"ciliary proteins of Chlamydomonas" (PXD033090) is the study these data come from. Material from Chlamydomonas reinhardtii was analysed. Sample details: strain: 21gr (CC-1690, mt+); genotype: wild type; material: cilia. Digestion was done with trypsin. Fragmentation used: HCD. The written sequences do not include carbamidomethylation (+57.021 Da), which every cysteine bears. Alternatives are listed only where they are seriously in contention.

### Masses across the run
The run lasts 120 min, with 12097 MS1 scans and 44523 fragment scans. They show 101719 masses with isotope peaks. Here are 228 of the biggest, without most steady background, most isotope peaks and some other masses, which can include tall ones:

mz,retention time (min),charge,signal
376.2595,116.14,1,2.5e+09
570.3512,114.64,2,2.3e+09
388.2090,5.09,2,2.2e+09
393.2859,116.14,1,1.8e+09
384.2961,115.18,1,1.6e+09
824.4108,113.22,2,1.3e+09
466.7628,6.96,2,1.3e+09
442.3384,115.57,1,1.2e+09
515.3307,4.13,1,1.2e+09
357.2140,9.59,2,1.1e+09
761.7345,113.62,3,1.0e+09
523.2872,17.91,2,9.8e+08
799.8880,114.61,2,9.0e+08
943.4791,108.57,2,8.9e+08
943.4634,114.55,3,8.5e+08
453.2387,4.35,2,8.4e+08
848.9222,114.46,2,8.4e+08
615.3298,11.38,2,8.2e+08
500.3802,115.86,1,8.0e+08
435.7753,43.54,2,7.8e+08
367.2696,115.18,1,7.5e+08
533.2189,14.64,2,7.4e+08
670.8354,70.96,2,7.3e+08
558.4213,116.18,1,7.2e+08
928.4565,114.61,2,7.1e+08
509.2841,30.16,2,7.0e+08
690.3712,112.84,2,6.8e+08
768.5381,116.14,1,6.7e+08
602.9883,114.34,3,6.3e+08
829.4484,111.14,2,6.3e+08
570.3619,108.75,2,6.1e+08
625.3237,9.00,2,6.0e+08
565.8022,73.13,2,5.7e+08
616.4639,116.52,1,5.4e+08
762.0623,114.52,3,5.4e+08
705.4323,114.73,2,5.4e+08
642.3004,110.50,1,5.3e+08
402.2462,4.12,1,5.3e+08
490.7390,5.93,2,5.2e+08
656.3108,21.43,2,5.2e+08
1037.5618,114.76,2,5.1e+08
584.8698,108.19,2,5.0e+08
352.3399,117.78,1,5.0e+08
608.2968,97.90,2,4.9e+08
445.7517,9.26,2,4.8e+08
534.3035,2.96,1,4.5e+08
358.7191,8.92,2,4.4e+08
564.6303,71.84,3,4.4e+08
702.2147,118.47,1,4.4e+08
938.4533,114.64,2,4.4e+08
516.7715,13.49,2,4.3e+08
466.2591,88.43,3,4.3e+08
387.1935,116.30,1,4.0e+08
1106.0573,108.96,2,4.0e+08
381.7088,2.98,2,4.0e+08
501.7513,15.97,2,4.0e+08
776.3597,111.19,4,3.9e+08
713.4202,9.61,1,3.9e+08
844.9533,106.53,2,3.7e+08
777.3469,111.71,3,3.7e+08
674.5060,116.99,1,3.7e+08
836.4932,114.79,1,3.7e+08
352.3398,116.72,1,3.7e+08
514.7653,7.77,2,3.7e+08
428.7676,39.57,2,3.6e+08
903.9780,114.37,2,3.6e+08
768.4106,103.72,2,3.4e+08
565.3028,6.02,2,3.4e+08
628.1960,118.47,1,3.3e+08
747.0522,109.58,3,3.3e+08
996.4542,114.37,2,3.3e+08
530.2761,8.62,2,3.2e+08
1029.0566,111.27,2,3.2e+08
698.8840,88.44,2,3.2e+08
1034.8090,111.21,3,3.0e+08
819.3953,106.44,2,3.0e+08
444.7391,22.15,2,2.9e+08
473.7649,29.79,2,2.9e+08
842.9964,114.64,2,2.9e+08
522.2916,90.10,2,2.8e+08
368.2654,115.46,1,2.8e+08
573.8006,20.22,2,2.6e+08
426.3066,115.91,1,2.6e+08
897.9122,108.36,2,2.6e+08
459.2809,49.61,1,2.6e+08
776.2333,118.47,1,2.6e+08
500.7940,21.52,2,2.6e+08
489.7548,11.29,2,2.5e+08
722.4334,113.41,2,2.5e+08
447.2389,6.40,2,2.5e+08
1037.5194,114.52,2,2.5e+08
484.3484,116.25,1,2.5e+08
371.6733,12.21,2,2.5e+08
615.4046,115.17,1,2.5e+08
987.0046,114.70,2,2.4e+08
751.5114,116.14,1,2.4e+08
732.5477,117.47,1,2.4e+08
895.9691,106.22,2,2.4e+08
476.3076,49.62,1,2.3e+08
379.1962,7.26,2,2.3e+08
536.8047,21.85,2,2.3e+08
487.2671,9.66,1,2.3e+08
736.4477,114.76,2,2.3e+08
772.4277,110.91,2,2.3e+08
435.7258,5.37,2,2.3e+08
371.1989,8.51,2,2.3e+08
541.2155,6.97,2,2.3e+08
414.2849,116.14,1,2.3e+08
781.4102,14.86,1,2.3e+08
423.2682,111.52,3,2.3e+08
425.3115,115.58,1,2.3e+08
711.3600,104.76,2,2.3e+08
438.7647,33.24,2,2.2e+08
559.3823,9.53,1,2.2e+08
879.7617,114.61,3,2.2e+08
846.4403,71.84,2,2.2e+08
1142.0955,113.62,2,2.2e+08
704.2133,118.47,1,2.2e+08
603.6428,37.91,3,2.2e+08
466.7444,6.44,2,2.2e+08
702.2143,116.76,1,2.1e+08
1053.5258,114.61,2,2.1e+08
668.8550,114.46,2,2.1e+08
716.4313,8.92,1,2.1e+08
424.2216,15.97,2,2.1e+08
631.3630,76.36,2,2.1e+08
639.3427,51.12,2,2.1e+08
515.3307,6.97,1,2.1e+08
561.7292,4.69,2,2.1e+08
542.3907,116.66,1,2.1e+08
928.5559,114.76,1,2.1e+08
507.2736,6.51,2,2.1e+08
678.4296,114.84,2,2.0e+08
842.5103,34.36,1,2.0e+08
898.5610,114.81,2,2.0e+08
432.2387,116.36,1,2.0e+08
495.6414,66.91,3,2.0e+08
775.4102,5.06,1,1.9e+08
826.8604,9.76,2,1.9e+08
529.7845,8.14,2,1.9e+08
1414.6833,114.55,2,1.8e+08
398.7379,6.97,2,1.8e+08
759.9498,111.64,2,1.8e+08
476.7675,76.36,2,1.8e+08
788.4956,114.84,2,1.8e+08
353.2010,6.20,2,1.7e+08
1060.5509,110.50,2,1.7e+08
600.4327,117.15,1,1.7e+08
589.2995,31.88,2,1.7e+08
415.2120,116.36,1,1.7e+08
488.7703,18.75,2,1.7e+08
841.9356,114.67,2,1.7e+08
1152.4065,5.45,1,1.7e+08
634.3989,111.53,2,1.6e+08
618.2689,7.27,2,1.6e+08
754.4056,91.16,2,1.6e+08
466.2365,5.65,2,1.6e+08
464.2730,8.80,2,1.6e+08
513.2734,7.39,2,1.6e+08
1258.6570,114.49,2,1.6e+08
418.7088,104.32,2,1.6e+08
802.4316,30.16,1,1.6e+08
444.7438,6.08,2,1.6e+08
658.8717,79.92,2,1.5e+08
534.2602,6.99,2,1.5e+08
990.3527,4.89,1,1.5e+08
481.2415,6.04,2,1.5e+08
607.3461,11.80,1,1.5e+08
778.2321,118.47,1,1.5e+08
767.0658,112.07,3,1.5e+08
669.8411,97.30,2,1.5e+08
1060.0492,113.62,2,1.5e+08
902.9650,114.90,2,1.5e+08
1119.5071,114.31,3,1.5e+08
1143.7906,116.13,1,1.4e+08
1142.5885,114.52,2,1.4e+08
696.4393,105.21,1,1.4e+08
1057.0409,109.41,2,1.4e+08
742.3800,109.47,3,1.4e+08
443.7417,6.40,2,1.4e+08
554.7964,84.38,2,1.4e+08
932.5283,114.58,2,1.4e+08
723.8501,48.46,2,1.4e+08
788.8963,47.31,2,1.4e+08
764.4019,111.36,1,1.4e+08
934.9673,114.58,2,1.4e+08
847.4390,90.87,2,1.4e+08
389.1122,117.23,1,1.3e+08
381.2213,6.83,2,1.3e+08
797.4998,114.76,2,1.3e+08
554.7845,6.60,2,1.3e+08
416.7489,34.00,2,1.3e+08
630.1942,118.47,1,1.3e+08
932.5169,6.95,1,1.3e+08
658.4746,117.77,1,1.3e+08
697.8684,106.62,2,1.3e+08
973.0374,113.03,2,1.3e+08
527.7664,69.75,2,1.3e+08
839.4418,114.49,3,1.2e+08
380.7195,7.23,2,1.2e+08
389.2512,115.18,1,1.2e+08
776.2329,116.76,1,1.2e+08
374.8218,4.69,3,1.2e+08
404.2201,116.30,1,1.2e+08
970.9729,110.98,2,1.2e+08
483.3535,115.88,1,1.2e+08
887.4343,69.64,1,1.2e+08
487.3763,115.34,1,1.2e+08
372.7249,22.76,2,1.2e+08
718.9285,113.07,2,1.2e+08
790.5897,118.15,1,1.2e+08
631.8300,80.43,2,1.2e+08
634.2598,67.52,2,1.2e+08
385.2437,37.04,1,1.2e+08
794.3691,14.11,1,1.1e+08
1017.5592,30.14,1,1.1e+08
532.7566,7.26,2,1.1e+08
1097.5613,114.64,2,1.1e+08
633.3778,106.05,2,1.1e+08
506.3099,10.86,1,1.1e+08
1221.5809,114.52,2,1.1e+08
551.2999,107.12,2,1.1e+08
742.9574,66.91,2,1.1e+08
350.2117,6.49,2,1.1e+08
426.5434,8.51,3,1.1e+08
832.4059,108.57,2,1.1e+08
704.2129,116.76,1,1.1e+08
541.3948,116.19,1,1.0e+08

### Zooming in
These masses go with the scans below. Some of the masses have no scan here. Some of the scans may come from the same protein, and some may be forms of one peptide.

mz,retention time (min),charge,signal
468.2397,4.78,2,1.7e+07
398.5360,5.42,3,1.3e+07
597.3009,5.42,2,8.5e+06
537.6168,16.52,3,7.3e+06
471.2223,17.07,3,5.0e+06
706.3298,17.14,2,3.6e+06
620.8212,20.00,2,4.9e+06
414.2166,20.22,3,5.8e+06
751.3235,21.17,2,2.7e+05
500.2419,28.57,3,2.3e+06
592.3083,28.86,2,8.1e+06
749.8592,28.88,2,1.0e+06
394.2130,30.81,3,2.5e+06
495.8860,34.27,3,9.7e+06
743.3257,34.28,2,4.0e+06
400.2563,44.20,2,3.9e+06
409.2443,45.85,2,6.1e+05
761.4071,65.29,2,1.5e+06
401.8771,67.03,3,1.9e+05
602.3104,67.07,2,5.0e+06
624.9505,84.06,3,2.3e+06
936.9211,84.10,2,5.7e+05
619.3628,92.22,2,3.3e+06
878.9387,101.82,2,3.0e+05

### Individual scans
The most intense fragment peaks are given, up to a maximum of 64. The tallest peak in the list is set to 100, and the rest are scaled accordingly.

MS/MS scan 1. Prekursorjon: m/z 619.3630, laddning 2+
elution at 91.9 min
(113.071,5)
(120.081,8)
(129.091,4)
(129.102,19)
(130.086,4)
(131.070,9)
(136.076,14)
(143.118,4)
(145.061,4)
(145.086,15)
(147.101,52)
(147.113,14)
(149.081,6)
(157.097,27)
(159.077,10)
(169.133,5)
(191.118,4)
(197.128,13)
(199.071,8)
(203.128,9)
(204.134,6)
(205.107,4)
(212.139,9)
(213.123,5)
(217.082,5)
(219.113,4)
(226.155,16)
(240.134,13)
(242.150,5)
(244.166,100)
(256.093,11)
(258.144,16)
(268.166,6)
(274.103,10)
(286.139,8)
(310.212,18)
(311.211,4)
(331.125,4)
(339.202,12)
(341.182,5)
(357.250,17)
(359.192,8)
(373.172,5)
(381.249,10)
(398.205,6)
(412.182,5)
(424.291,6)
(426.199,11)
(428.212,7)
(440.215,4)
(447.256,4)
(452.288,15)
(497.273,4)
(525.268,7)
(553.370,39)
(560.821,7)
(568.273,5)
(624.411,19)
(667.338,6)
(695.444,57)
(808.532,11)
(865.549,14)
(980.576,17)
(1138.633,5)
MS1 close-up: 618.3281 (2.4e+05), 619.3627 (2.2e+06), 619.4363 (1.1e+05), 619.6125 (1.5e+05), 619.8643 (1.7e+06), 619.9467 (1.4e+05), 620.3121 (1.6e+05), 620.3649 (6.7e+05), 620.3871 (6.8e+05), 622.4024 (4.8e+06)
Fragment matches:
* 147.113 = y(1)+ +K
* 244.166 = y(2)+ +P
* 357.250 = y(3)+ +L
* 553.370 = y(5)+ +PV
* 624.411 = y(6)+ +A
* 695.444 = y(7)+ +A
* 808.532 = y(8)+ +I
* 865.549 = y(9)+ +G
* 980.576 = y(10)+ +N[Deamidated]
* 157.097 = b(2)+ +VG
* 258.144 = b(3)+ +T
* 373.172 = b(4)+ +N[Deamidated]
* 130.086 = y(1)-NH3+
* 226.155 = y(2)-H2O+
* 560.821 = y(12)-H2O++
* 240.134 = b(3)-H2O+
* 412.182 = b(5)-H2O+
* 525.268 = b(6)-H2O+
* 667.338 = b(8)-H2O+
* 129.102 = a(2)+
* 159.077 = internal-GT
* 169.133 = internal-PV-CO
* 197.128 = internal-PV
* 199.071 = internal-TN[Deamidated]-H2O
* 217.082 = internal-TN[Deamidated]
* 242.150 = internal-GIA
* 256.093 = internal-GTN[Deamidated]-H2O
* 268.166 = internal-APV
* 274.103 = internal-GTN[Deamidated]
* 286.139 = internal-N[Deamidated]GI
* 310.212 = internal-PVL
* 331.125 = internal-GTN[Deamidated]G
* 339.202 = internal-AAPV
* 381.249 = internal-APVL
Ranked matches:
- VGTN[Deamidated]GIAAPVLPK (very high, 99%)
From: Uncharacterized protein (CHLRE_01g015850v5, A8HPK6)

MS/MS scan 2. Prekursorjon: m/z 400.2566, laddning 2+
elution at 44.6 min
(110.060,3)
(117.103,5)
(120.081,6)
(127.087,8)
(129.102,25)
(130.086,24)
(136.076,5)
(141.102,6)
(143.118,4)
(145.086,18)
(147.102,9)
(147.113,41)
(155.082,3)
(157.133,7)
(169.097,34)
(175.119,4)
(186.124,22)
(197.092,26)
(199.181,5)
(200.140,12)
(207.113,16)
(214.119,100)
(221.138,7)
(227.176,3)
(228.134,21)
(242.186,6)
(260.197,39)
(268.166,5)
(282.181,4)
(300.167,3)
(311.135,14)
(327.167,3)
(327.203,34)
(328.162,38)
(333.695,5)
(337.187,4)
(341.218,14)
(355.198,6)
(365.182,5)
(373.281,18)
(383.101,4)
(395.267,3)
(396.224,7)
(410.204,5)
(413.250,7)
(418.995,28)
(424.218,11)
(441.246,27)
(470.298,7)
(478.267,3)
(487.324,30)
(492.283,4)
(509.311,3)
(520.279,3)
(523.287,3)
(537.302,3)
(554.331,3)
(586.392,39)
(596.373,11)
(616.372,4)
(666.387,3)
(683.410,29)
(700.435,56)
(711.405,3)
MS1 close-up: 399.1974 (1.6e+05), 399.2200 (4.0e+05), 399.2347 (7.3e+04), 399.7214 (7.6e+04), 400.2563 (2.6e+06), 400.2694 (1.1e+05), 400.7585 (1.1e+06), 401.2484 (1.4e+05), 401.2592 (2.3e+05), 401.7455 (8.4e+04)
Fragment matches:
* 147.113 = y(1)+ +K
* 260.197 = y(2)+ +L
* 373.281 = y(3)+ +L
* 487.324 = y(4)+ +N
* 586.392 = y(5)+ +V
* 700.435 = y(6)+ +N
* 214.119 = b(2)+ +VN
* 129.102 = y(1)-H2O+
* 130.086 = y(1)-NH3+
* 242.186 = y(2)-H2O+
* 470.298 = y(4)-NH3+
* 683.410 = y(6)-NH3+
* 197.092 = b(2)-NH3+
* 410.204 = b(4)-NH3+
* 523.287 = b(5)-NH3+
* 186.124 = a(2)+
* 199.181 = internal-LL-CO
* 200.140 = internal-NL-CO
* 227.176 = internal-LL
* 228.134 = internal-NL
* 327.203 = internal-VNL
* 328.162 = internal-NVN
* 341.218 = internal-NLL
* 441.246 = internal-NVNL
Ranked matches:
- VNVNLLK (very high, 99%)
From: Uncharacterized protein (CHLRE_01g015850v5, A8HPK6)

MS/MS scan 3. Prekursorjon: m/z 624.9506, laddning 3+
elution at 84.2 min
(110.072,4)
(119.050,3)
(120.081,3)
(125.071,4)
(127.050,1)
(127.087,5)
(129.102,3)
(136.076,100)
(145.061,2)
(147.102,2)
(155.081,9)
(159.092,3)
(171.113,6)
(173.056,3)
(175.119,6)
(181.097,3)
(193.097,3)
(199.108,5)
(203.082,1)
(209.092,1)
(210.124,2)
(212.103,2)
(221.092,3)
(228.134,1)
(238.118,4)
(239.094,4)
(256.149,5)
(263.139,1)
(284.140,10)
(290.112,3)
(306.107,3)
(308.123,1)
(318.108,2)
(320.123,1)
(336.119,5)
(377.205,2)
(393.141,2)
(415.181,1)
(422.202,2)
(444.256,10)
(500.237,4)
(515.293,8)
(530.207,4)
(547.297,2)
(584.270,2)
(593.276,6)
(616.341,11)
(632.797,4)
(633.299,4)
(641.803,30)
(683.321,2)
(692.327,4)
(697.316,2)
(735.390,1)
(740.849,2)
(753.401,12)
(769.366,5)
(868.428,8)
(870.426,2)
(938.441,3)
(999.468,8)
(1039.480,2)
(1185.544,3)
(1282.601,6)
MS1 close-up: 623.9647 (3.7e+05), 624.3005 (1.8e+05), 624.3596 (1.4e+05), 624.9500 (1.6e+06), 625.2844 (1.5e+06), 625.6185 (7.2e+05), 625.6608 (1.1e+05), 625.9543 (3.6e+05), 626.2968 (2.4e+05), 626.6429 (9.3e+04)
Fragment matches:
* 175.119 = y(1)+ +R
* 444.256 = y(4)+ +PTA
* 515.293 = y(5)+ +A
* 616.341 = y(6)+ +T
* 753.401 = y(7)+ +H
* 377.205 = y(7)++
* 868.428 = y(8)+ +D
* 999.468 = y(9)+ +M
* 500.237 = y(9)++
* 1185.544 = y(10)+ +W
* 593.276 = y(10)++
* 1282.601 = y(11)+ +P
* 641.803 = y(11)++
* 692.327 = y(12)++ +T
* 740.849 = y(13)++ +P
* 769.366 = y(14)++ +G
* 173.056 = b(2)+ +DG
* 336.119 = b(3)+ +Y
* 393.141 = b(4)+ +G
* 735.390 = y(7)-H2O+
* 584.270 = y(10)-H2O++
* 632.797 = y(11)-H2O++
* 683.321 = y(12)-H2O++
* 318.108 = b(3)-H2O+
* 145.061 = a(2)+
* 308.123 = a(3)+
* 127.087 = internal-GP-CO
* 155.081 = internal-GP
* 171.113 = internal-PT-CO
* 181.097 = internal-PT-H2O
* 193.097 = internal-GY-CO
* 199.108 = internal-PT
* 221.092 = internal-GY
* 284.140 = internal-PW
* 415.181 = internal-PWM
* 530.207 = internal-PWMD
* 110.072 = immonium H
* 136.076 = immonium Y
* 159.092 = immonium W
* 633.299 = y(11)-H2O++ isotope
Ranked matches:
- DGYGPTPWMDHTAPTAR (very high, 99%)
From: Uncharacterized protein (CHLRE_01g015850v5, A8HPK6)

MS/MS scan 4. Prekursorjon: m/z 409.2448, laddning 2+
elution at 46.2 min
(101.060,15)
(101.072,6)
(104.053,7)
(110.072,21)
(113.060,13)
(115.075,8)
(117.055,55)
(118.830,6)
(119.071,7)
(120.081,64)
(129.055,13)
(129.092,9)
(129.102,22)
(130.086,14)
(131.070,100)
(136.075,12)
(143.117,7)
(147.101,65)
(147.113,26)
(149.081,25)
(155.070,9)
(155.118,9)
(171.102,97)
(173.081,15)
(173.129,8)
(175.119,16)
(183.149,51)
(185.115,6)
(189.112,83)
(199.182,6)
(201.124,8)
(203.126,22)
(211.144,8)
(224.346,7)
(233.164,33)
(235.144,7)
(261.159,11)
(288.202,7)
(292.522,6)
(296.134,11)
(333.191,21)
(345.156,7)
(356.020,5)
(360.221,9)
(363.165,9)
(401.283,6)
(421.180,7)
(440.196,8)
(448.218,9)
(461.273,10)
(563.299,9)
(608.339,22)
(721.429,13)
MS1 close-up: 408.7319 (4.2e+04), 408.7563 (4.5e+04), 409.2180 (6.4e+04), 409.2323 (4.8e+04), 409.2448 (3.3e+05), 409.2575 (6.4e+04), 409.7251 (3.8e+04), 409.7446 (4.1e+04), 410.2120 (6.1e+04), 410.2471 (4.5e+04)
Fragment matches:
* 147.113 = y(1)+ +K
* 261.159 = y(2)+ +N
* 360.221 = y(3)+ +V
* 461.273 = y(4)+ +T
* 129.102 = y(1)-H2O+
* 130.086 = y(1)-NH3+
* 211.144 = b(2)-NH3+
Ranked matches:
- KVETVNK (moderate, 70%)
From: RRM domain-containing protein (CHLRE_07g338900v5, A0A2K3DKE3), if the peptide is right

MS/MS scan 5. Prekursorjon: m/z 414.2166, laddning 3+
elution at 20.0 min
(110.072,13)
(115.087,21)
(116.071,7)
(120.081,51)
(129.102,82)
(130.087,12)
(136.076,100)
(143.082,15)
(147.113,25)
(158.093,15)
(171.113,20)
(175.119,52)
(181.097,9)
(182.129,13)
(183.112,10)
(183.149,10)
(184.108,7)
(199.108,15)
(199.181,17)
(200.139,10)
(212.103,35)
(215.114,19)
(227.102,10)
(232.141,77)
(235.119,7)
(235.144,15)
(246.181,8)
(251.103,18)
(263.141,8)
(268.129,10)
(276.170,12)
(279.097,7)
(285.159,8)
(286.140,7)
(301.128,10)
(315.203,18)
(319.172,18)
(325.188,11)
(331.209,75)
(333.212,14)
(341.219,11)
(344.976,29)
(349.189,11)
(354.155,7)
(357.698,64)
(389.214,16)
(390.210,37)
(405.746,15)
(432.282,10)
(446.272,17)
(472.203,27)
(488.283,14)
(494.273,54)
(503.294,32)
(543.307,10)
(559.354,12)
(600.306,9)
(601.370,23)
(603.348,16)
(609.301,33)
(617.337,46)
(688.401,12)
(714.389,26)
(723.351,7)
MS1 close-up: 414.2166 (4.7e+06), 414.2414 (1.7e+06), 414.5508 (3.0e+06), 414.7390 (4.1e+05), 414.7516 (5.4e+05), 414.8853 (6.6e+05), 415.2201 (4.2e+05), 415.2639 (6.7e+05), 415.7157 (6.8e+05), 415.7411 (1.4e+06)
Fragment matches:
* 175.119 = y(1)+ +R
* 232.141 = y(2)+ +G
* 331.209 = y(3)+ +V
* 494.273 = y(4)+ +Y
* 609.301 = y(5)+ +D
* 276.170 = b(2)+ +FK
* 158.093 = y(1)-NH3+
* 215.114 = y(2)-NH3+
* 268.129 = internal-PTS-H2O
* 286.140 = internal-PTS
* 472.203 = internal-PTSAD
* 120.081 = immonium F
* 136.076 = immonium Y
Ranked matches:
- FKPTSADYVGR (very high, 99%)
From: Uncharacterized protein (CHLRE_01g015850v5, A8HPK6)

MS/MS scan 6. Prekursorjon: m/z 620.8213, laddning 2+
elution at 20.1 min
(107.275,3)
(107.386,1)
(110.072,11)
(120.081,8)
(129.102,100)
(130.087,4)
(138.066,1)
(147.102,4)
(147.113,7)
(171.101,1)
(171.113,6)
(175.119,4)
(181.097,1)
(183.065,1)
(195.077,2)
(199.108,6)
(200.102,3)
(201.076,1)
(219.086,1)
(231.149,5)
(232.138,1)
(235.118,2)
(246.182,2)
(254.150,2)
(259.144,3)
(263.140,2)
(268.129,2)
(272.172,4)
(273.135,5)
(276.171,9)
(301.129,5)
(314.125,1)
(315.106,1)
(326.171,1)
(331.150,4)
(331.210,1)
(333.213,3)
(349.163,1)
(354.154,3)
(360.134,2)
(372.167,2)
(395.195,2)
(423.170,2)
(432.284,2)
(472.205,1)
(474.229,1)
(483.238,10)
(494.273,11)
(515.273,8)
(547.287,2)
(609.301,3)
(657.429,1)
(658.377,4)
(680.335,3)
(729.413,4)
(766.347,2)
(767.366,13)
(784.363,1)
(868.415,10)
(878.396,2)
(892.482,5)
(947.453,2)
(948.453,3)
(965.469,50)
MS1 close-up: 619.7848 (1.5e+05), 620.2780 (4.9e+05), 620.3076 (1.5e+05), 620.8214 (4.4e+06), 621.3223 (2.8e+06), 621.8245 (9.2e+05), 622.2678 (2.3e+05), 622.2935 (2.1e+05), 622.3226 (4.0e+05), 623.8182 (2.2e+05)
Same neutral mass as scan 5, in a different charge state and at about the same time. Recurring here: that scan's b(2)+, y(1)+, y(2)+, y(3)+, y(4)+ and y(5)+.
Fragment matches:
* 175.119 = y(1)+ +R
* 232.138 = y(2)+ +G
* 331.210 = y(3)+ +V
* 494.273 = y(4)+ +Y
* 609.301 = y(5)+ +D
* 680.335 = y(6)+ +A
* 767.366 = y(7)+ +S
* 868.415 = y(8)+ +T
* 965.469 = y(9)+ +P
* 483.238 = y(9)++
* 547.287 = y(10)++ +K
* 276.171 = b(2)+ +FK
* 947.453 = y(9)-H2O+
* 474.229 = y(9)-H2O++
* 259.144 = b(2)-NH3+
* 472.205 = internal-PTSAD
* 120.081 = immonium F
Ranked matches:
- FKPTSADYVGR (very high, 99%)
From: Uncharacterized protein (CHLRE_01g015850v5, A8HPK6)
Another precursor seems to contribute: NPHYAPEVSVK (2+), giving y(1)+ 147.113, y(2)+ 246.182, y(3)+ 333.213, b(3)+ 349.163, y(4)+ 432.284, y(6)+ 658.377, y(7)+ 729.413, y(8)+ 892.482

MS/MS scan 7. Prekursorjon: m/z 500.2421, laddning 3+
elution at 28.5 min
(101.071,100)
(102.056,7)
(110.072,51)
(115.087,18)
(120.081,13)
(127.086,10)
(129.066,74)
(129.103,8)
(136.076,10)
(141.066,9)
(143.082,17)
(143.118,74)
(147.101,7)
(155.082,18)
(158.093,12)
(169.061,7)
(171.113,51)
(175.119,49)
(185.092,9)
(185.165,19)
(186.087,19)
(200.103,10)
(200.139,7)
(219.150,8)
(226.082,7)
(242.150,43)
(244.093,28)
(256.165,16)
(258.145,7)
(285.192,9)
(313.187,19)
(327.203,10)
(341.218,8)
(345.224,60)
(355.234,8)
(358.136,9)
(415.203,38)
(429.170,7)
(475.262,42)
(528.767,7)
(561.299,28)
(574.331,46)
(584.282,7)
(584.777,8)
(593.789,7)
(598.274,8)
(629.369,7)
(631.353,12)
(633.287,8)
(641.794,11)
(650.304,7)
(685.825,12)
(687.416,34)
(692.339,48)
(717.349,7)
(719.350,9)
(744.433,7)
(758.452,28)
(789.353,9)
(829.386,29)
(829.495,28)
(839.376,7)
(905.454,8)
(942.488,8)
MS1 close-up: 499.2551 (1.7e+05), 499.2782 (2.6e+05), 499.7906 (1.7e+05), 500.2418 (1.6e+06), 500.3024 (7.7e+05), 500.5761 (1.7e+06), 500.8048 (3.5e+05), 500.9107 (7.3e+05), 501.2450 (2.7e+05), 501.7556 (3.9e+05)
Fragment matches:
* 175.119 = y(1)+ +R
* 345.224 = y(3)+ +GI
* 561.299 = y(5)+ +TD
* 692.339 = y(6)+ +M
* 415.203 = y(7)++ +H
* 942.488 = y(8)+ +I
* 528.767 = y(9)++ +N
* 650.304 = y(11)++ +NE
* 685.825 = y(12)++ +A
* 129.066 = b(2)+ +GA
* 200.103 = b(3)+ +A
* 158.093 = y(1)-NH3+
* 584.282 = y(10)-H2O++
* 584.777 = y(10)-NH3++
* 641.794 = y(11)-NH3++
* 101.071 = a(2)+
* 115.087 = internal-AA-CO
* 143.082 = internal-AA
* 186.087 = internal-AN
* 226.082 = internal-NE-H2O
* 244.093 = internal-NE
* 358.136 = internal-NEN
* 429.170 = internal-ANEN
* 102.056 = immonium E
* 110.072 = immonium H
Ranked matches:
- GAANENIHMTDGIR (very high, 99%)
From: Uncharacterized protein (CHLRE_01g015850v5, A8HPK6)
Another precursor seems to contribute: AVAALVAQTR (2+), giving b(2)+ 171.113, b(3)+ 242.150, b(4)+ 313.187, y(4)+ 475.262, y(5)+ 574.331, y(6)+ 687.416, y(7)+ 758.452

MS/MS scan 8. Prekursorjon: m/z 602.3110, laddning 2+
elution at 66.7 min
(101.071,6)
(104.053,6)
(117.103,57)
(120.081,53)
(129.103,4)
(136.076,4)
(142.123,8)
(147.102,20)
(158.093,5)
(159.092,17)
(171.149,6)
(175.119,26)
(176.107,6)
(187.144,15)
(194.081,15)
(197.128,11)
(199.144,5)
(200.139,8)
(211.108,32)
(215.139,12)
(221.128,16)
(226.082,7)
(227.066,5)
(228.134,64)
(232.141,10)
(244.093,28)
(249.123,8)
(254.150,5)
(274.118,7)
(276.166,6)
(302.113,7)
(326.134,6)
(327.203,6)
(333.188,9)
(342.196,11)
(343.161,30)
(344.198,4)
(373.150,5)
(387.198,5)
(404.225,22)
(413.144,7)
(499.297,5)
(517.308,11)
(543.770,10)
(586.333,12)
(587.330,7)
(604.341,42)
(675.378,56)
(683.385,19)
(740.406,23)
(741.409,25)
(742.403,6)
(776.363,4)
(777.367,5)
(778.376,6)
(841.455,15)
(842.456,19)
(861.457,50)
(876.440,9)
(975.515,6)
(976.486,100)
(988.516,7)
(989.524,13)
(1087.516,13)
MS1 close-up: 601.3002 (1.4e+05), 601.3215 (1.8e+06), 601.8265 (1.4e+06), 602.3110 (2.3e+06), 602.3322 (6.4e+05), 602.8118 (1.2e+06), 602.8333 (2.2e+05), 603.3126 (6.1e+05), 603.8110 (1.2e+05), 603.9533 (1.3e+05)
Fragment matches:
* 175.119 = y(1)+ +R
* 276.166 = y(2)+ +T
* 333.188 = y(3)+ +G
* 404.225 = y(4)+ +A
* 517.308 = y(5)+ +I
* 604.341 = y(6)+ +S
* 675.378 = y(7)+ +A
* 861.457 = y(8)+ +W
* 976.486 = y(9)+ +D
* 228.134 = b(2)+ +VQ
* 343.161 = b(3)+ +D
* 158.093 = y(1)-NH3+
* 387.198 = y(4)-NH3+
* 499.297 = y(5)-H2O+
* 586.333 = y(6)-H2O+
* 1087.516 = y(10)-NH3+
* 543.770 = y(10)-H2O++
* 211.108 = b(2)-NH3+
* 326.134 = b(3)-NH3+
* 200.139 = a(2)+
* 244.093 = internal-QD
* 274.118 = internal-DW-CO
* 302.113 = internal-DW
* 373.150 = internal-DWA
* 101.071 = immonium Q
* 159.092 = immonium W
Ranked matches:
- VQDWASIAGTR (very high, 99%)
From: Uncharacterized protein (CHLRE_01g015850v5, A8HPK6)

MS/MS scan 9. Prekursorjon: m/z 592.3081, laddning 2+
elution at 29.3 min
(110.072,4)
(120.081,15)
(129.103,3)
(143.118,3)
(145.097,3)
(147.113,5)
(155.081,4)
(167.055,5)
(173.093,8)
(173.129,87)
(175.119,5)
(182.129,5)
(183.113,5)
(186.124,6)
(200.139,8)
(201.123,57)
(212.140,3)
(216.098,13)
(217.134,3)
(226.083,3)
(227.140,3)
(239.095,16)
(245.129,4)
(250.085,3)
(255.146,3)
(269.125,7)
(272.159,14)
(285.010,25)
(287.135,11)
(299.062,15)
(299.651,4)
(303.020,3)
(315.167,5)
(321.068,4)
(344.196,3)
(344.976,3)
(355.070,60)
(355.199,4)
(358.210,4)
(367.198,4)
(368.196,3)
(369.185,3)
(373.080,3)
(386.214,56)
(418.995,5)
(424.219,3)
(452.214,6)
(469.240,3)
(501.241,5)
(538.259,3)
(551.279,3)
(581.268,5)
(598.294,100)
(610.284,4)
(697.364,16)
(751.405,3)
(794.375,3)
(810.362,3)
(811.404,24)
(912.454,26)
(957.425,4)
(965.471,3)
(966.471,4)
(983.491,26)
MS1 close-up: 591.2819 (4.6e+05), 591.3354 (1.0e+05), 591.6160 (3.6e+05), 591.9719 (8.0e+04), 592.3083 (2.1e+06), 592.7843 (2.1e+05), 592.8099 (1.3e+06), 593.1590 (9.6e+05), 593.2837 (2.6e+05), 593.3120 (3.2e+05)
Fragment matches:
* 175.119 = y(1)+ +R
* 386.214 = y(4)+ +GGP
* 501.241 = y(5)+ +D
* 598.294 = y(6)+ +P
* 299.651 = y(6)++
* 697.364 = y(7)+ +V
* 811.404 = y(8)+ +N
* 983.491 = y(10)+ +AT
* 201.123 = b(2)+ +SL
* 272.159 = b(3)+ +A
* 255.146 = y(2)-NH3+
* 369.185 = y(4)-NH3+
* 581.268 = y(6)-NH3+
* 794.375 = y(8)-NH3+
* 965.471 = y(10)-H2O+
* 966.471 = y(10)-NH3+
* 183.113 = b(2)-H2O+
* 355.199 = b(4)-H2O+
* 469.240 = b(5)-H2O+
* 173.129 = a(2)+
* 145.097 = internal-AT-CO
* 155.081 = internal-GP
* 173.093 = internal-AT
* 216.098 = internal-TN
* 269.125 = internal-ATN-H2O
* 287.135 = internal-ATN
* 315.167 = internal-TNV
Ranked matches:
- SLATNVPDGGPR (very high, 99%)
From: Uncharacterized protein (CHLRE_01g015850v5, A8HPK6)

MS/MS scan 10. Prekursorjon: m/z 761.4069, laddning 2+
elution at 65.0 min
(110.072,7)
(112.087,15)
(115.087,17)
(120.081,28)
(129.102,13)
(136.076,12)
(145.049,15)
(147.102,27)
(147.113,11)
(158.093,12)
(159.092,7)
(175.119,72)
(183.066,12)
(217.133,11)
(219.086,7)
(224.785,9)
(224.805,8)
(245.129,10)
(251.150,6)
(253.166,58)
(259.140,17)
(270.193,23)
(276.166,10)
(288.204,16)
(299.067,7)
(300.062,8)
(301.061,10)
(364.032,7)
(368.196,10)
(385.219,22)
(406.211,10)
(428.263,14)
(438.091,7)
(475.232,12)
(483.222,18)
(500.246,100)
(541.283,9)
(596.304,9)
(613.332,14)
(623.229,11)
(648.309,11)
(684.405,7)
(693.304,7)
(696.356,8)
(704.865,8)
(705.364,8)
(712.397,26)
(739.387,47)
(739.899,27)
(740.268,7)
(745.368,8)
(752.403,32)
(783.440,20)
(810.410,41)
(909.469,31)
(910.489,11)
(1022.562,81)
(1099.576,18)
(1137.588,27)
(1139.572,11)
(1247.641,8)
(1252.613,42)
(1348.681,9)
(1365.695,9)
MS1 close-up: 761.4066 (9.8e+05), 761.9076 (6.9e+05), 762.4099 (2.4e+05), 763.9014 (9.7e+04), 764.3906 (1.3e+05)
Fragment matches:
* 175.119 = y(1)+ +R
* 276.166 = y(2)+ +T
* 810.410 = y(7)+
* 909.469 = y(8)+ +V
* 1022.562 = y(9)+ +L
* 1137.588 = y(10)+ +D
* 1252.613 = y(11)+ +D
* 704.865 = y(12)++ +R
* 270.193 = b(2)+ +IR
* 385.219 = b(3)+ +D
* 500.246 = b(4)+ +D
* 613.332 = b(5)+ +L
* 712.397 = b(6)+ +V
* 783.440 = b(7)+ +A
* 1099.576 = b(10)+ +TNT
* 158.093 = y(1)-NH3+
* 259.140 = y(2)-NH3+
* 406.211 = y(3)-NH3+
* 696.356 = y(12)-NH3++
* 253.166 = b(2)-NH3+
* 368.196 = b(3)-NH3+
* 483.222 = b(4)-NH3+
* 596.304 = b(5)-NH3+
* 541.283 = b(10)-H2O++
* 684.405 = a(6)+
* 752.403 = precursor-H2O++
* 112.087 = immonium R-NH3
* 120.081 = immonium F
* 705.364 = y(12)++ isotope
Ranked matches:
- IRDDLVATNTFTR (very high, 99%)
From: Uncharacterized protein (CHLRE_01g015850v5, A8HPK6)

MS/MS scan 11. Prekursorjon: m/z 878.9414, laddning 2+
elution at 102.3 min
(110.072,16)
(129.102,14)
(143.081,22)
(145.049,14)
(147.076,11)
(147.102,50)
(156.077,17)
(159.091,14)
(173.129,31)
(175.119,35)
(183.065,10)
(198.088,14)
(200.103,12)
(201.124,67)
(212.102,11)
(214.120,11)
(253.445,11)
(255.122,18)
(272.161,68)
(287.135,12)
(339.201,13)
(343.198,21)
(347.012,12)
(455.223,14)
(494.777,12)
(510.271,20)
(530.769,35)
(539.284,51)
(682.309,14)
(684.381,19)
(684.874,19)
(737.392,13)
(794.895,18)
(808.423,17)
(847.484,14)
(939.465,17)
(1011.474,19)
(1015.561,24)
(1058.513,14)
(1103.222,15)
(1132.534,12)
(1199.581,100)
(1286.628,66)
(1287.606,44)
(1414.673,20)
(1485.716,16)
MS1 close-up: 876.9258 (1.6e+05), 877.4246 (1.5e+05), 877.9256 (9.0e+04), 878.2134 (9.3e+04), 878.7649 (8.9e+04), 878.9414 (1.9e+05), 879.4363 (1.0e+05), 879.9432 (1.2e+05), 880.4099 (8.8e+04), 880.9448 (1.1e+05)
Fragment matches:
* 175.119 = y(1)+ +R
* 510.271 = y(4)+ +ATY
* 737.392 = y(6)+ +QV
* 808.423 = y(7)+ +A
* 939.465 = y(8)+ +M
* 1199.581 = y(10)+ +PY
* 1286.628 = y(11)+ +S
* 1414.673 = y(12)+ +Q
* 1485.716 = y(13)+ +A
* 201.124 = b(2)+ +SL
* 272.161 = b(3)+ +A
* 343.198 = b(4)+ +A
* 173.129 = a(2)+
* 143.081 = internal-AA
* 200.103 = internal-AQ
* 287.135 = internal-AQS
Ranked matches:
- SLAAQSPYMAQVATYR (very high, 99%)
From: Uncharacterized protein (CHLRE_01g015850v5, A8HPK6)

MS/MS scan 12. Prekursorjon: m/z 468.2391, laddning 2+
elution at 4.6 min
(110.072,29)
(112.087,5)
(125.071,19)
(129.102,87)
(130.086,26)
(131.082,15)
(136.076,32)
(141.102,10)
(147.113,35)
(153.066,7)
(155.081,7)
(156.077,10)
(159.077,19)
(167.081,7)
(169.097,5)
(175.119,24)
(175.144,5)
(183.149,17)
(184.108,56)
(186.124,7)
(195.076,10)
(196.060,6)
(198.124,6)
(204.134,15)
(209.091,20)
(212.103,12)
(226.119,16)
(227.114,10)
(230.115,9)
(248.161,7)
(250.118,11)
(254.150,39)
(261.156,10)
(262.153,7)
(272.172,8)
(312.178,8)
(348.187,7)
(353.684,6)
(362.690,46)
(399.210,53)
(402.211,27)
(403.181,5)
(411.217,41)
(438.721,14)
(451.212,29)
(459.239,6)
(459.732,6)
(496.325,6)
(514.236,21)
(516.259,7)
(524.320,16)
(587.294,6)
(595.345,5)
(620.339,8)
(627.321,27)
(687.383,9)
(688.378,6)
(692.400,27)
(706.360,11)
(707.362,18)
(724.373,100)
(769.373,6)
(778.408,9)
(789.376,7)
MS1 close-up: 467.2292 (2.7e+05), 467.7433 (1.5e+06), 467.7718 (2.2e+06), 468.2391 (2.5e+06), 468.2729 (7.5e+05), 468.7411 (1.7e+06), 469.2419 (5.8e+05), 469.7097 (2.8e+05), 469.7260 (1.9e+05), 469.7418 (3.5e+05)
Fragment matches:
* 175.119 = y(1)+ +R
* 262.153 = y(2)+ +S
* 399.210 = y(3)+ +H
* 514.236 = y(4)+ +D
* 627.321 = y(5)+ +L
* 724.373 = y(6)+ +P
* 362.690 = y(6)++
* 411.217 = y(7)++ +P
* 212.103 = b(2)+ +NP
* 706.360 = y(6)-H2O+
* 353.684 = y(6)-H2O++
* 402.211 = y(7)-H2O++
* 195.076 = b(2)-NH3+
* 184.108 = a(2)+
* 110.072 = immonium H
* 112.087 = immonium R-NH3
Ranked matches:
- NPPLDHSR (very high, 99%)
From: Uncharacterized protein (CHLRE_01g015850v5, A8HPK6)

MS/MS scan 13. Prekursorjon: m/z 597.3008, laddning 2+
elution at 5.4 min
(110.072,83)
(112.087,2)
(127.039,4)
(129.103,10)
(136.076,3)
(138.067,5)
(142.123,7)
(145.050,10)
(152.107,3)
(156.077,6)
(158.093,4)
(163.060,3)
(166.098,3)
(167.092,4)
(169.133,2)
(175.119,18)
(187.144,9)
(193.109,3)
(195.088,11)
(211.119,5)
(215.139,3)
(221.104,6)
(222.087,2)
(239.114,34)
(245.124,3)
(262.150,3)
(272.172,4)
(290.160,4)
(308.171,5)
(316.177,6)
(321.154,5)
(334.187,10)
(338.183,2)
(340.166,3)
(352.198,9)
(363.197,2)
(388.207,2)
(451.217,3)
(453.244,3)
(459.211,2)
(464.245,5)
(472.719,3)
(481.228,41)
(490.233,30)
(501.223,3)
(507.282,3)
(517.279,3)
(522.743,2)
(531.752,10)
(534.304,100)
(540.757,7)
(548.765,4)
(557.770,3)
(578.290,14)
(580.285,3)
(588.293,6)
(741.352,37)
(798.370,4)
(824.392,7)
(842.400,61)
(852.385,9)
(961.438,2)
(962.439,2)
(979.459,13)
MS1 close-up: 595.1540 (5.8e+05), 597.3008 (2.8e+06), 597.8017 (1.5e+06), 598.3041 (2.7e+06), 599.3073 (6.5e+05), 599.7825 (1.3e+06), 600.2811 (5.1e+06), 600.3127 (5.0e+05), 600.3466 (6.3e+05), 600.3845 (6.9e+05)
Fragment matches:
* 175.119 = y(1)+ +R
* 262.150 = y(2)+ +S
* 363.197 = y(3)+ +T
* 464.245 = y(4)+ +T
* 578.290 = y(5)+ +N
* 741.352 = y(6)+ +Y
* 842.400 = y(7)+ +T
* 979.459 = y(8)+ +H
* 490.233 = y(8)++
* 540.757 = y(9)++ +T
* 215.139 = b(2)+ +LT
* 352.198 = b(3)+ +H
* 453.244 = b(4)+ +T
* 158.093 = y(1)-NH3+
* 245.124 = y(2)-NH3+
* 824.392 = y(7)-H2O+
* 962.439 = y(8)-NH3+
* 481.228 = y(8)-H2O++
* 531.752 = y(9)-H2O++
* 334.187 = b(3)-H2O+
* 187.144 = a(2)+
* 588.293 = precursor-H2O++
* 211.119 = internal-TH-CO
* 221.104 = internal-TH-H2O
* 239.114 = internal-TH
* 110.072 = immonium H
* 112.087 = immonium R-NH3
* 136.076 = immonium Y
Ranked matches:
- LTHTYNTTSR (very high, 99%)
From: Uncharacterized protein (CHLRE_01g015850v5, A8HPK6)

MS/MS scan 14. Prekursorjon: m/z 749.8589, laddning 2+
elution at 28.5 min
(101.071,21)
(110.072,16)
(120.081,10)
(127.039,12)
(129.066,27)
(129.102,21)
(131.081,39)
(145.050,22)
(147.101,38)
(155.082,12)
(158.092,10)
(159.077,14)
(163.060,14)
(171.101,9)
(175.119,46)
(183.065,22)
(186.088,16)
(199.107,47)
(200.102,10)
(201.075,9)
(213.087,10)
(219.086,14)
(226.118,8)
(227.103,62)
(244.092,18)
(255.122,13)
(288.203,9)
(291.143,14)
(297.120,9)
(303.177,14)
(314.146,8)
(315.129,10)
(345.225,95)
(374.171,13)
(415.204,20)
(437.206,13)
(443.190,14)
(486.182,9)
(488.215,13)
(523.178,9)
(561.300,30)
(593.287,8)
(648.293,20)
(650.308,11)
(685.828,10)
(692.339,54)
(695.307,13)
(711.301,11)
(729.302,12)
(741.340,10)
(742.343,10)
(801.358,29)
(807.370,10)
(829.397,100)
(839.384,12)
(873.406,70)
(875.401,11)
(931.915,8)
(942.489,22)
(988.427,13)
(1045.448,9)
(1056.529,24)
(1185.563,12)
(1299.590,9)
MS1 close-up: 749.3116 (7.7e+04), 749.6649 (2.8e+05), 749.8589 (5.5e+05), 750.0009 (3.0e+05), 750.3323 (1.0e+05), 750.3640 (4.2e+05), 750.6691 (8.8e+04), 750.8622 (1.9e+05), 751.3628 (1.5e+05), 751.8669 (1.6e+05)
The same neutral mass as scan 7, in a different charge state and at about the same time. The peaks in common include scan 7's y(1)+, y(3)+, y(5)+, y(6)+, y(7)++, y(8)+, y(11)++ and y(12)++.
Fragment matches:
* 175.119 = y(1)+ +R
* 288.203 = y(2)+ +I
* 345.225 = y(3)+ +G
* 561.300 = y(5)+ +TD
* 692.339 = y(6)+ +M
* 829.397 = y(7)+ +H
* 415.204 = y(7)++
* 942.489 = y(8)+ +I
* 1056.529 = y(9)+ +N
* 1185.563 = y(10)+ +E
* 593.287 = y(10)++
* 1299.590 = y(11)+ +N
* 650.308 = y(11)++
* 685.828 = y(12)++ +A
* 129.066 = b(2)+ +GA
* 200.102 = b(3)+ +A
* 314.146 = b(4)+ +N
* 443.190 = b(5)+ +E
* 807.370 = b(8)+ +NIH
* 158.092 = y(1)-NH3+
* 297.120 = b(4)-NH3+
* 101.071 = a(2)+
* 741.340 = precursor-NH3++
* 186.088 = internal-AN
* 244.092 = internal-NE
* 315.129 = internal-ANE
* 110.072 = immonium H
Ranked matches:
- GAANENIHMTDGIR (very high, 99%)
From: Uncharacterized protein (CHLRE_01g015850v5, A8HPK6)

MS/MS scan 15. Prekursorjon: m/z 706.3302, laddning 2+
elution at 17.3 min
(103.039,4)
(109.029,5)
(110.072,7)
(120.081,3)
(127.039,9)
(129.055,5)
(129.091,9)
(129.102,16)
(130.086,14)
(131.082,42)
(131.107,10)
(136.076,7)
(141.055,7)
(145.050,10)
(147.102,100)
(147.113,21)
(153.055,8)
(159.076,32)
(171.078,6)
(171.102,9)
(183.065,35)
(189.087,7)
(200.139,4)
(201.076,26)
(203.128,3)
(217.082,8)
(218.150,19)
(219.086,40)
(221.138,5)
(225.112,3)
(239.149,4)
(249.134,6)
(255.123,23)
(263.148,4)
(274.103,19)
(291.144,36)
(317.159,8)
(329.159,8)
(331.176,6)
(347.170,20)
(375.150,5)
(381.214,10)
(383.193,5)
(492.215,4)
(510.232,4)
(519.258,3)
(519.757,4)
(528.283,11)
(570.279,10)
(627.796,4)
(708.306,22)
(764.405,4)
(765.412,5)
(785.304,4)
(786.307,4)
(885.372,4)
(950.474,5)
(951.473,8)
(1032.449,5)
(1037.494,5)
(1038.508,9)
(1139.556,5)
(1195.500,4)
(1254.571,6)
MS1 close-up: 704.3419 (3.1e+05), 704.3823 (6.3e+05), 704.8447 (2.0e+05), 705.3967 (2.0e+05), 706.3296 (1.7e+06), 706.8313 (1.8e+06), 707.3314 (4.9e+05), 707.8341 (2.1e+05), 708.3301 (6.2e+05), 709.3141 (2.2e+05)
Fragment matches:
* 147.113 = y(1)+ +K
* 218.150 = y(2)+ +A
* 381.214 = y(3)+ +Y
* 528.283 = y(4)+ +F
* 764.405 = y(6)+ +HV
* 950.474 = y(8)+ +GE
* 1037.494 = y(9)+ +S
* 519.258 = y(9)++
* 159.076 = b(2)+ +SA
* 274.103 = b(3)+ +D
* 375.150 = b(4)+ +T
* 785.304 = b(8)+
* 129.102 = y(1)-H2O+
* 130.086 = y(1)-NH3+
* 200.139 = y(2)-H2O+
* 131.082 = a(2)+
* 110.072 = immonium H
* 120.081 = immonium F
* 136.076 = immonium Y
* 519.757 = y(9)++ isotope
Ranked matches:
- SADTSGEHVFYAK (very high, 99%)
From: Uncharacterized protein (CHLRE_01g015850v5, A8HPK6)

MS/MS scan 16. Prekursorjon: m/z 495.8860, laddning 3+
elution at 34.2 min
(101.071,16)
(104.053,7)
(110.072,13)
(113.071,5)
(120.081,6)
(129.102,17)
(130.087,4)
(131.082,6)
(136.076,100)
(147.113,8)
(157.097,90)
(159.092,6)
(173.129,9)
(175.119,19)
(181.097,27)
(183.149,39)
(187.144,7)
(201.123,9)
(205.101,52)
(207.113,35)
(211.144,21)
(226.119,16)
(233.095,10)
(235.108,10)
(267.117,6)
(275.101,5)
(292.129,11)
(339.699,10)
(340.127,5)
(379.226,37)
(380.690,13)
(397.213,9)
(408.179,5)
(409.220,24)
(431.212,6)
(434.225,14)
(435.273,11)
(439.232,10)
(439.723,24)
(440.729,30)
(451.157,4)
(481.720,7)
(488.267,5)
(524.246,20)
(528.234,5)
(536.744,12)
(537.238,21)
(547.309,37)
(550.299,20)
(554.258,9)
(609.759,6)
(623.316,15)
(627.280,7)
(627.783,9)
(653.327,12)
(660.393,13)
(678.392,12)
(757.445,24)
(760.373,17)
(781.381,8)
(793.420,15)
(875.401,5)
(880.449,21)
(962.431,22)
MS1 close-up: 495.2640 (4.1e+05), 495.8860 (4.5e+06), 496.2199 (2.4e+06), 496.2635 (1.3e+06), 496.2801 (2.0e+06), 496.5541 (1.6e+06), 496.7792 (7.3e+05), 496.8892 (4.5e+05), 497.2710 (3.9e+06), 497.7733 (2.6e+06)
Fragment matches:
* 175.119 = y(1)+ +R
* 409.220 = y(3)+ +FS
* 524.246 = y(4)+ +D
* 623.316 = y(5)+ +V
* 760.373 = y(6)+ +H
* 380.690 = y(6)++
* 875.401 = y(7)+ +D
* 962.431 = y(8)+ +S
* 481.720 = y(8)++
* 627.280 = y(10)++ +YQ
* 233.095 = b(2)+ +TM
* 536.744 = y(9)-H2O++
* 537.238 = y(9)-NH3++
* 205.101 = a(2)+
* 340.127 = internal-SDH
* 101.071 = immonium Q
* 104.053 = immonium M
* 110.072 = immonium H
* 120.081 = immonium F
* 136.076 = immonium Y
* 627.783 = y(10)++ isotope
Ranked matches:
- TMYQSDHVDFSR (very high, 99%)
From: Uncharacterized protein (CHLRE_01g015850v5, A8HPK6)

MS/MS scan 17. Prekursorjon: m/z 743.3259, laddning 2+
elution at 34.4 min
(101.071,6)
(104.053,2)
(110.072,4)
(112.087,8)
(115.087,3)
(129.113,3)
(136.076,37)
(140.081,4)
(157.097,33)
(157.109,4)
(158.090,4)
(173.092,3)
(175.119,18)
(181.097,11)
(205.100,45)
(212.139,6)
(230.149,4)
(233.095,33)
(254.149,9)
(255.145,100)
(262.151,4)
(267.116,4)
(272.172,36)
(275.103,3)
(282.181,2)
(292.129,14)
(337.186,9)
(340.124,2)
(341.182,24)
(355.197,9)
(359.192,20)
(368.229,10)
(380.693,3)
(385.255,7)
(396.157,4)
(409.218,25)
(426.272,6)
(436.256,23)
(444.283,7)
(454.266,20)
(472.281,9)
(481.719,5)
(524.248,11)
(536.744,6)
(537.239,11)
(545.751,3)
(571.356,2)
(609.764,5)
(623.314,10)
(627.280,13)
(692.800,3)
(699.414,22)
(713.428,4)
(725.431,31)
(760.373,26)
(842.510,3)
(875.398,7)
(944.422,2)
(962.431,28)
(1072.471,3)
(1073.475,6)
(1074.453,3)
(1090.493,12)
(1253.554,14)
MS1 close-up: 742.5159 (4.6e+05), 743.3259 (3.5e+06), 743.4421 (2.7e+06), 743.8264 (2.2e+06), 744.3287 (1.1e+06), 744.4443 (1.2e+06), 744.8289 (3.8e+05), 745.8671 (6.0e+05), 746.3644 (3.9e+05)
The same neutral mass as scan 16, at another charge and at about the same time. The peaks in common include that scan's y(4)+, y(5)+, y(6)+, y(6)++, y(7)+, y(8)+, y(8)++ and y(10)++.
Fragment matches:
* 175.119 = y(1)+ +R
* 262.151 = y(2)+ +S
* 409.218 = y(3)+ +F
* 524.248 = y(4)+ +D
* 623.314 = y(5)+ +V
* 760.373 = y(6)+ +H
* 380.693 = y(6)++
* 875.398 = y(7)+ +D
* 962.431 = y(8)+ +S
* 481.719 = y(8)++
* 1090.493 = y(9)+ +Q
* 545.751 = y(9)++
* 1253.554 = y(10)+ +Y
* 627.280 = y(10)++
* 692.800 = y(11)++ +M
* 233.095 = b(2)+ +TM
* 396.157 = b(3)+ +Y
* 157.109 = y(1)-H2O+
* 158.090 = y(1)-NH3+
* 944.422 = y(8)-H2O+
* 1072.471 = y(9)-H2O+
* 536.744 = y(9)-H2O++
* 537.239 = y(9)-NH3++
* 205.100 = a(2)+
* 292.129 = internal-YQ
* 340.124 = internal-SDH
* 101.071 = immonium Q
* 104.053 = immonium M
* 110.072 = immonium H
* 112.087 = immonium R-NH3
* 129.113 = immonium R
* 136.076 = immonium Y
Ranked matches:
- TMYQSDHVDFSR (very high, 99%)
From: Uncharacterized protein (CHLRE_01g015850v5, A8HPK6)

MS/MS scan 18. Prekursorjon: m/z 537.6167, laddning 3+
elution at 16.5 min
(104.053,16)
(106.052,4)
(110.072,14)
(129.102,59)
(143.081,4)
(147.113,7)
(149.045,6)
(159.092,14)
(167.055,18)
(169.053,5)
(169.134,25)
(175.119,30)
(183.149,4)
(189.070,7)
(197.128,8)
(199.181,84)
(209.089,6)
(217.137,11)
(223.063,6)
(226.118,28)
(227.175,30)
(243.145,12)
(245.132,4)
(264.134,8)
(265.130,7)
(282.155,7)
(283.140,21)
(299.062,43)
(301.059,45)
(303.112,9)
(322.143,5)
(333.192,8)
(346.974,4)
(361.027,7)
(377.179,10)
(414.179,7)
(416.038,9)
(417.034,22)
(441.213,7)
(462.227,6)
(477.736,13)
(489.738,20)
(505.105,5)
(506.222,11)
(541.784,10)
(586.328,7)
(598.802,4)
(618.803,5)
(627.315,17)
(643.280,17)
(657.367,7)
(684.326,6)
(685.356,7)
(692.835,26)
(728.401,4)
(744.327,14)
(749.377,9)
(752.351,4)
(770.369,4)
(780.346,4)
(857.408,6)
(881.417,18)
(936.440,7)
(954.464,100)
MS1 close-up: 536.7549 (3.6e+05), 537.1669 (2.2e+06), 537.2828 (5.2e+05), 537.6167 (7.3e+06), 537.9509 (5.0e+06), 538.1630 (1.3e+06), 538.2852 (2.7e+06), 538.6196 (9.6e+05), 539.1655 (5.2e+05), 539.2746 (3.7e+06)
Fragment matches:
* 175.119 = y(1)+ +R
* 377.179 = y(3)+ +SD
* 506.222 = y(4)+ +E
* 643.280 = y(5)+ +H
* 322.143 = y(5)++
* 744.327 = y(6)+ +T
* 857.408 = y(7)+ +L
* 954.464 = y(8)+ +P
* 477.736 = y(8)++
* 541.784 = y(9)++ +K
* 598.802 = y(10)++ +N
* 627.315 = y(11)++ +G
* 692.835 = y(12)++ +M
* 462.227 = y(12)+++
* 749.377 = y(13)++ +L
* 227.175 = b(2)+ +IL
* 618.803 = y(11)-NH3++
* 684.326 = y(12)-NH3++
* 199.181 = a(2)+
* 189.070 = internal-MG
* 217.137 = internal-LM-CO
* 243.145 = internal-NK
* 245.132 = internal-LM
* 303.112 = internal-MGN
* 104.053 = immonium M
* 110.072 = immonium H
Ranked matches:
- ILMGNKPLTHESDR (very high, 99%)
From: Uncharacterized protein (CHLRE_01g015850v5, A8HPK6)

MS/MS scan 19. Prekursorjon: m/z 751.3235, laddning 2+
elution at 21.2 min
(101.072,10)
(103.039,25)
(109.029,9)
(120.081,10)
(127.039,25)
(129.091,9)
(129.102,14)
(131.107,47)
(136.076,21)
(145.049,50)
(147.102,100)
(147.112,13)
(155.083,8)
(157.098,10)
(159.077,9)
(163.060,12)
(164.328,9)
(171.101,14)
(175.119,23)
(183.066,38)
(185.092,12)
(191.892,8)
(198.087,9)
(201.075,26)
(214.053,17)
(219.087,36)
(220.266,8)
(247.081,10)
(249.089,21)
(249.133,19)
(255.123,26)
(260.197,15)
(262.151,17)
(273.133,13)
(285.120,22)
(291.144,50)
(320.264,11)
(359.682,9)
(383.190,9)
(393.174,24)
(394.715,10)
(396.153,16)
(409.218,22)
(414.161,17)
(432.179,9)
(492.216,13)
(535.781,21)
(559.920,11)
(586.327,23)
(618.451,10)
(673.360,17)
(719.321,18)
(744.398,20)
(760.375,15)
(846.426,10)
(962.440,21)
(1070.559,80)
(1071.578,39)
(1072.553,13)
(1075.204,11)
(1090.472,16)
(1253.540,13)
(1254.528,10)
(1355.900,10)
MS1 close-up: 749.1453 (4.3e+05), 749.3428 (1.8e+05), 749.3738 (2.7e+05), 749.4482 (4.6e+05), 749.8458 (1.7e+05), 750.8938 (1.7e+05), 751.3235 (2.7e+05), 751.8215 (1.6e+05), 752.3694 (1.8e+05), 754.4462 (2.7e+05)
Against scan 17, this peptide measures about 16.00 Da heavier. The peaks in common include scan 17's y(1)+, y(2)+, y(3)+, y(6)+, y(8)+, y(9)+ and y(10)+. Moved by the same mass: scan 17's b(2)+ to 249.089.
Fragment matches:
* 175.119 = y(1)+ +R
* 262.151 = y(2)+ +S
* 409.218 = y(3)+ +F
* 760.375 = y(6)+ +HVD
* 962.440 = y(8)+ +SD
* 1090.472 = y(9)+ +Q
* 1253.540 = y(10)+ +Y
* 249.089 = b(2)+ +TM[Oxidation]
* 185.092 = b(2)-CH4SO+
* 719.321 = precursor-CH4SO++
* 101.072 = immonium Q
* 120.081 = immonium F
* 136.076 = immonium Y
Ranked matches:
- TM[Oxidation]YQSDHVDFSR (high, 90%)
From: Uncharacterized protein (CHLRE_01g015850v5, A8HPK6)

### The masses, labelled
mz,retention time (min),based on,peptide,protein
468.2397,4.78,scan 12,NPPLDHSR,Uncharacterized protein (A8HPK6)
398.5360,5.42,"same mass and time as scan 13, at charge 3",LTHTYNTTSR,Uncharacterized protein (A8HPK6)
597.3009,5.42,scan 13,LTHTYNTTSR,Uncharacterized protein (A8HPK6)
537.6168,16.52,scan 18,ILMGNKPLTHESDR,Uncharacterized protein (A8HPK6)
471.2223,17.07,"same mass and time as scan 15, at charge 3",SADTSGEHVFYAK,Uncharacterized protein (A8HPK6)
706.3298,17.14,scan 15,SADTSGEHVFYAK,Uncharacterized protein (A8HPK6)
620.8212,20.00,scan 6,FKPTSADYVGR,Uncharacterized protein (A8HPK6)
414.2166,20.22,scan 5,FKPTSADYVGR,Uncharacterized protein (A8HPK6)
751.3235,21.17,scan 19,TM[Oxidation]YQSDHVDFSR,Uncharacterized protein (A8HPK6)
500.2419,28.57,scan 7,GAANENIHMTDGIR,Uncharacterized protein (A8HPK6)
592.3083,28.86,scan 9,SLATNVPDGGPR,Uncharacterized protein (A8HPK6)
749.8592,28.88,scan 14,GAANENIHMTDGIR,Uncharacterized protein (A8HPK6)
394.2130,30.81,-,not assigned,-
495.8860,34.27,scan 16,TMYQSDHVDFSR,Uncharacterized protein (A8HPK6)
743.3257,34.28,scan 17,TMYQSDHVDFSR,Uncharacterized protein (A8HPK6)
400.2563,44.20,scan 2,VNVNLLK,Uncharacterized protein (A8HPK6)
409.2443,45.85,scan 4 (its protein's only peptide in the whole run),KVETVNK (uncertain),"RRM domain-containing protein (A0A2K3DKE3), if the peptide is right (rests on one peptide)"
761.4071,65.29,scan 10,IRDDLVATNTFTR,Uncharacterized protein (A8HPK6)
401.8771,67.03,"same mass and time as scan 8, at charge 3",VQDWASIAGTR,Uncharacterized protein (A8HPK6)
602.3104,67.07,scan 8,VQDWASIAGTR,Uncharacterized protein (A8HPK6)
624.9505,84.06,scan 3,DGYGPTPWMDHTAPTAR,Uncharacterized protein (A8HPK6)
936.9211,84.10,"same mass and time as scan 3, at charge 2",DGYGPTPWMDHTAPTAR,Uncharacterized protein (A8HPK6)
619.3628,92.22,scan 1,VGTN[Deamidated]GIAAPVLPK,Uncharacterized protein (A8HPK6)
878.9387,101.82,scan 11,SLAAQSPYMAQVATYR,Uncharacterized protein (A8HPK6)

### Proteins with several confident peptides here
- Scans 1, 2, 3, 5, 6, 7, 8, 9, 10, 11, 12, 13, 14, 15, 16, 17, 18 and 19: 14 peptides of Uncharacterized protein (CHLRE_01g015850v5, A8HPK6). These scans cover residues 2-15, 29-44, 47-54, 61-71, 73-91, 151-171, 178-190, 192-221, 262-275, 279-291 and 295-306 of its 312 residues.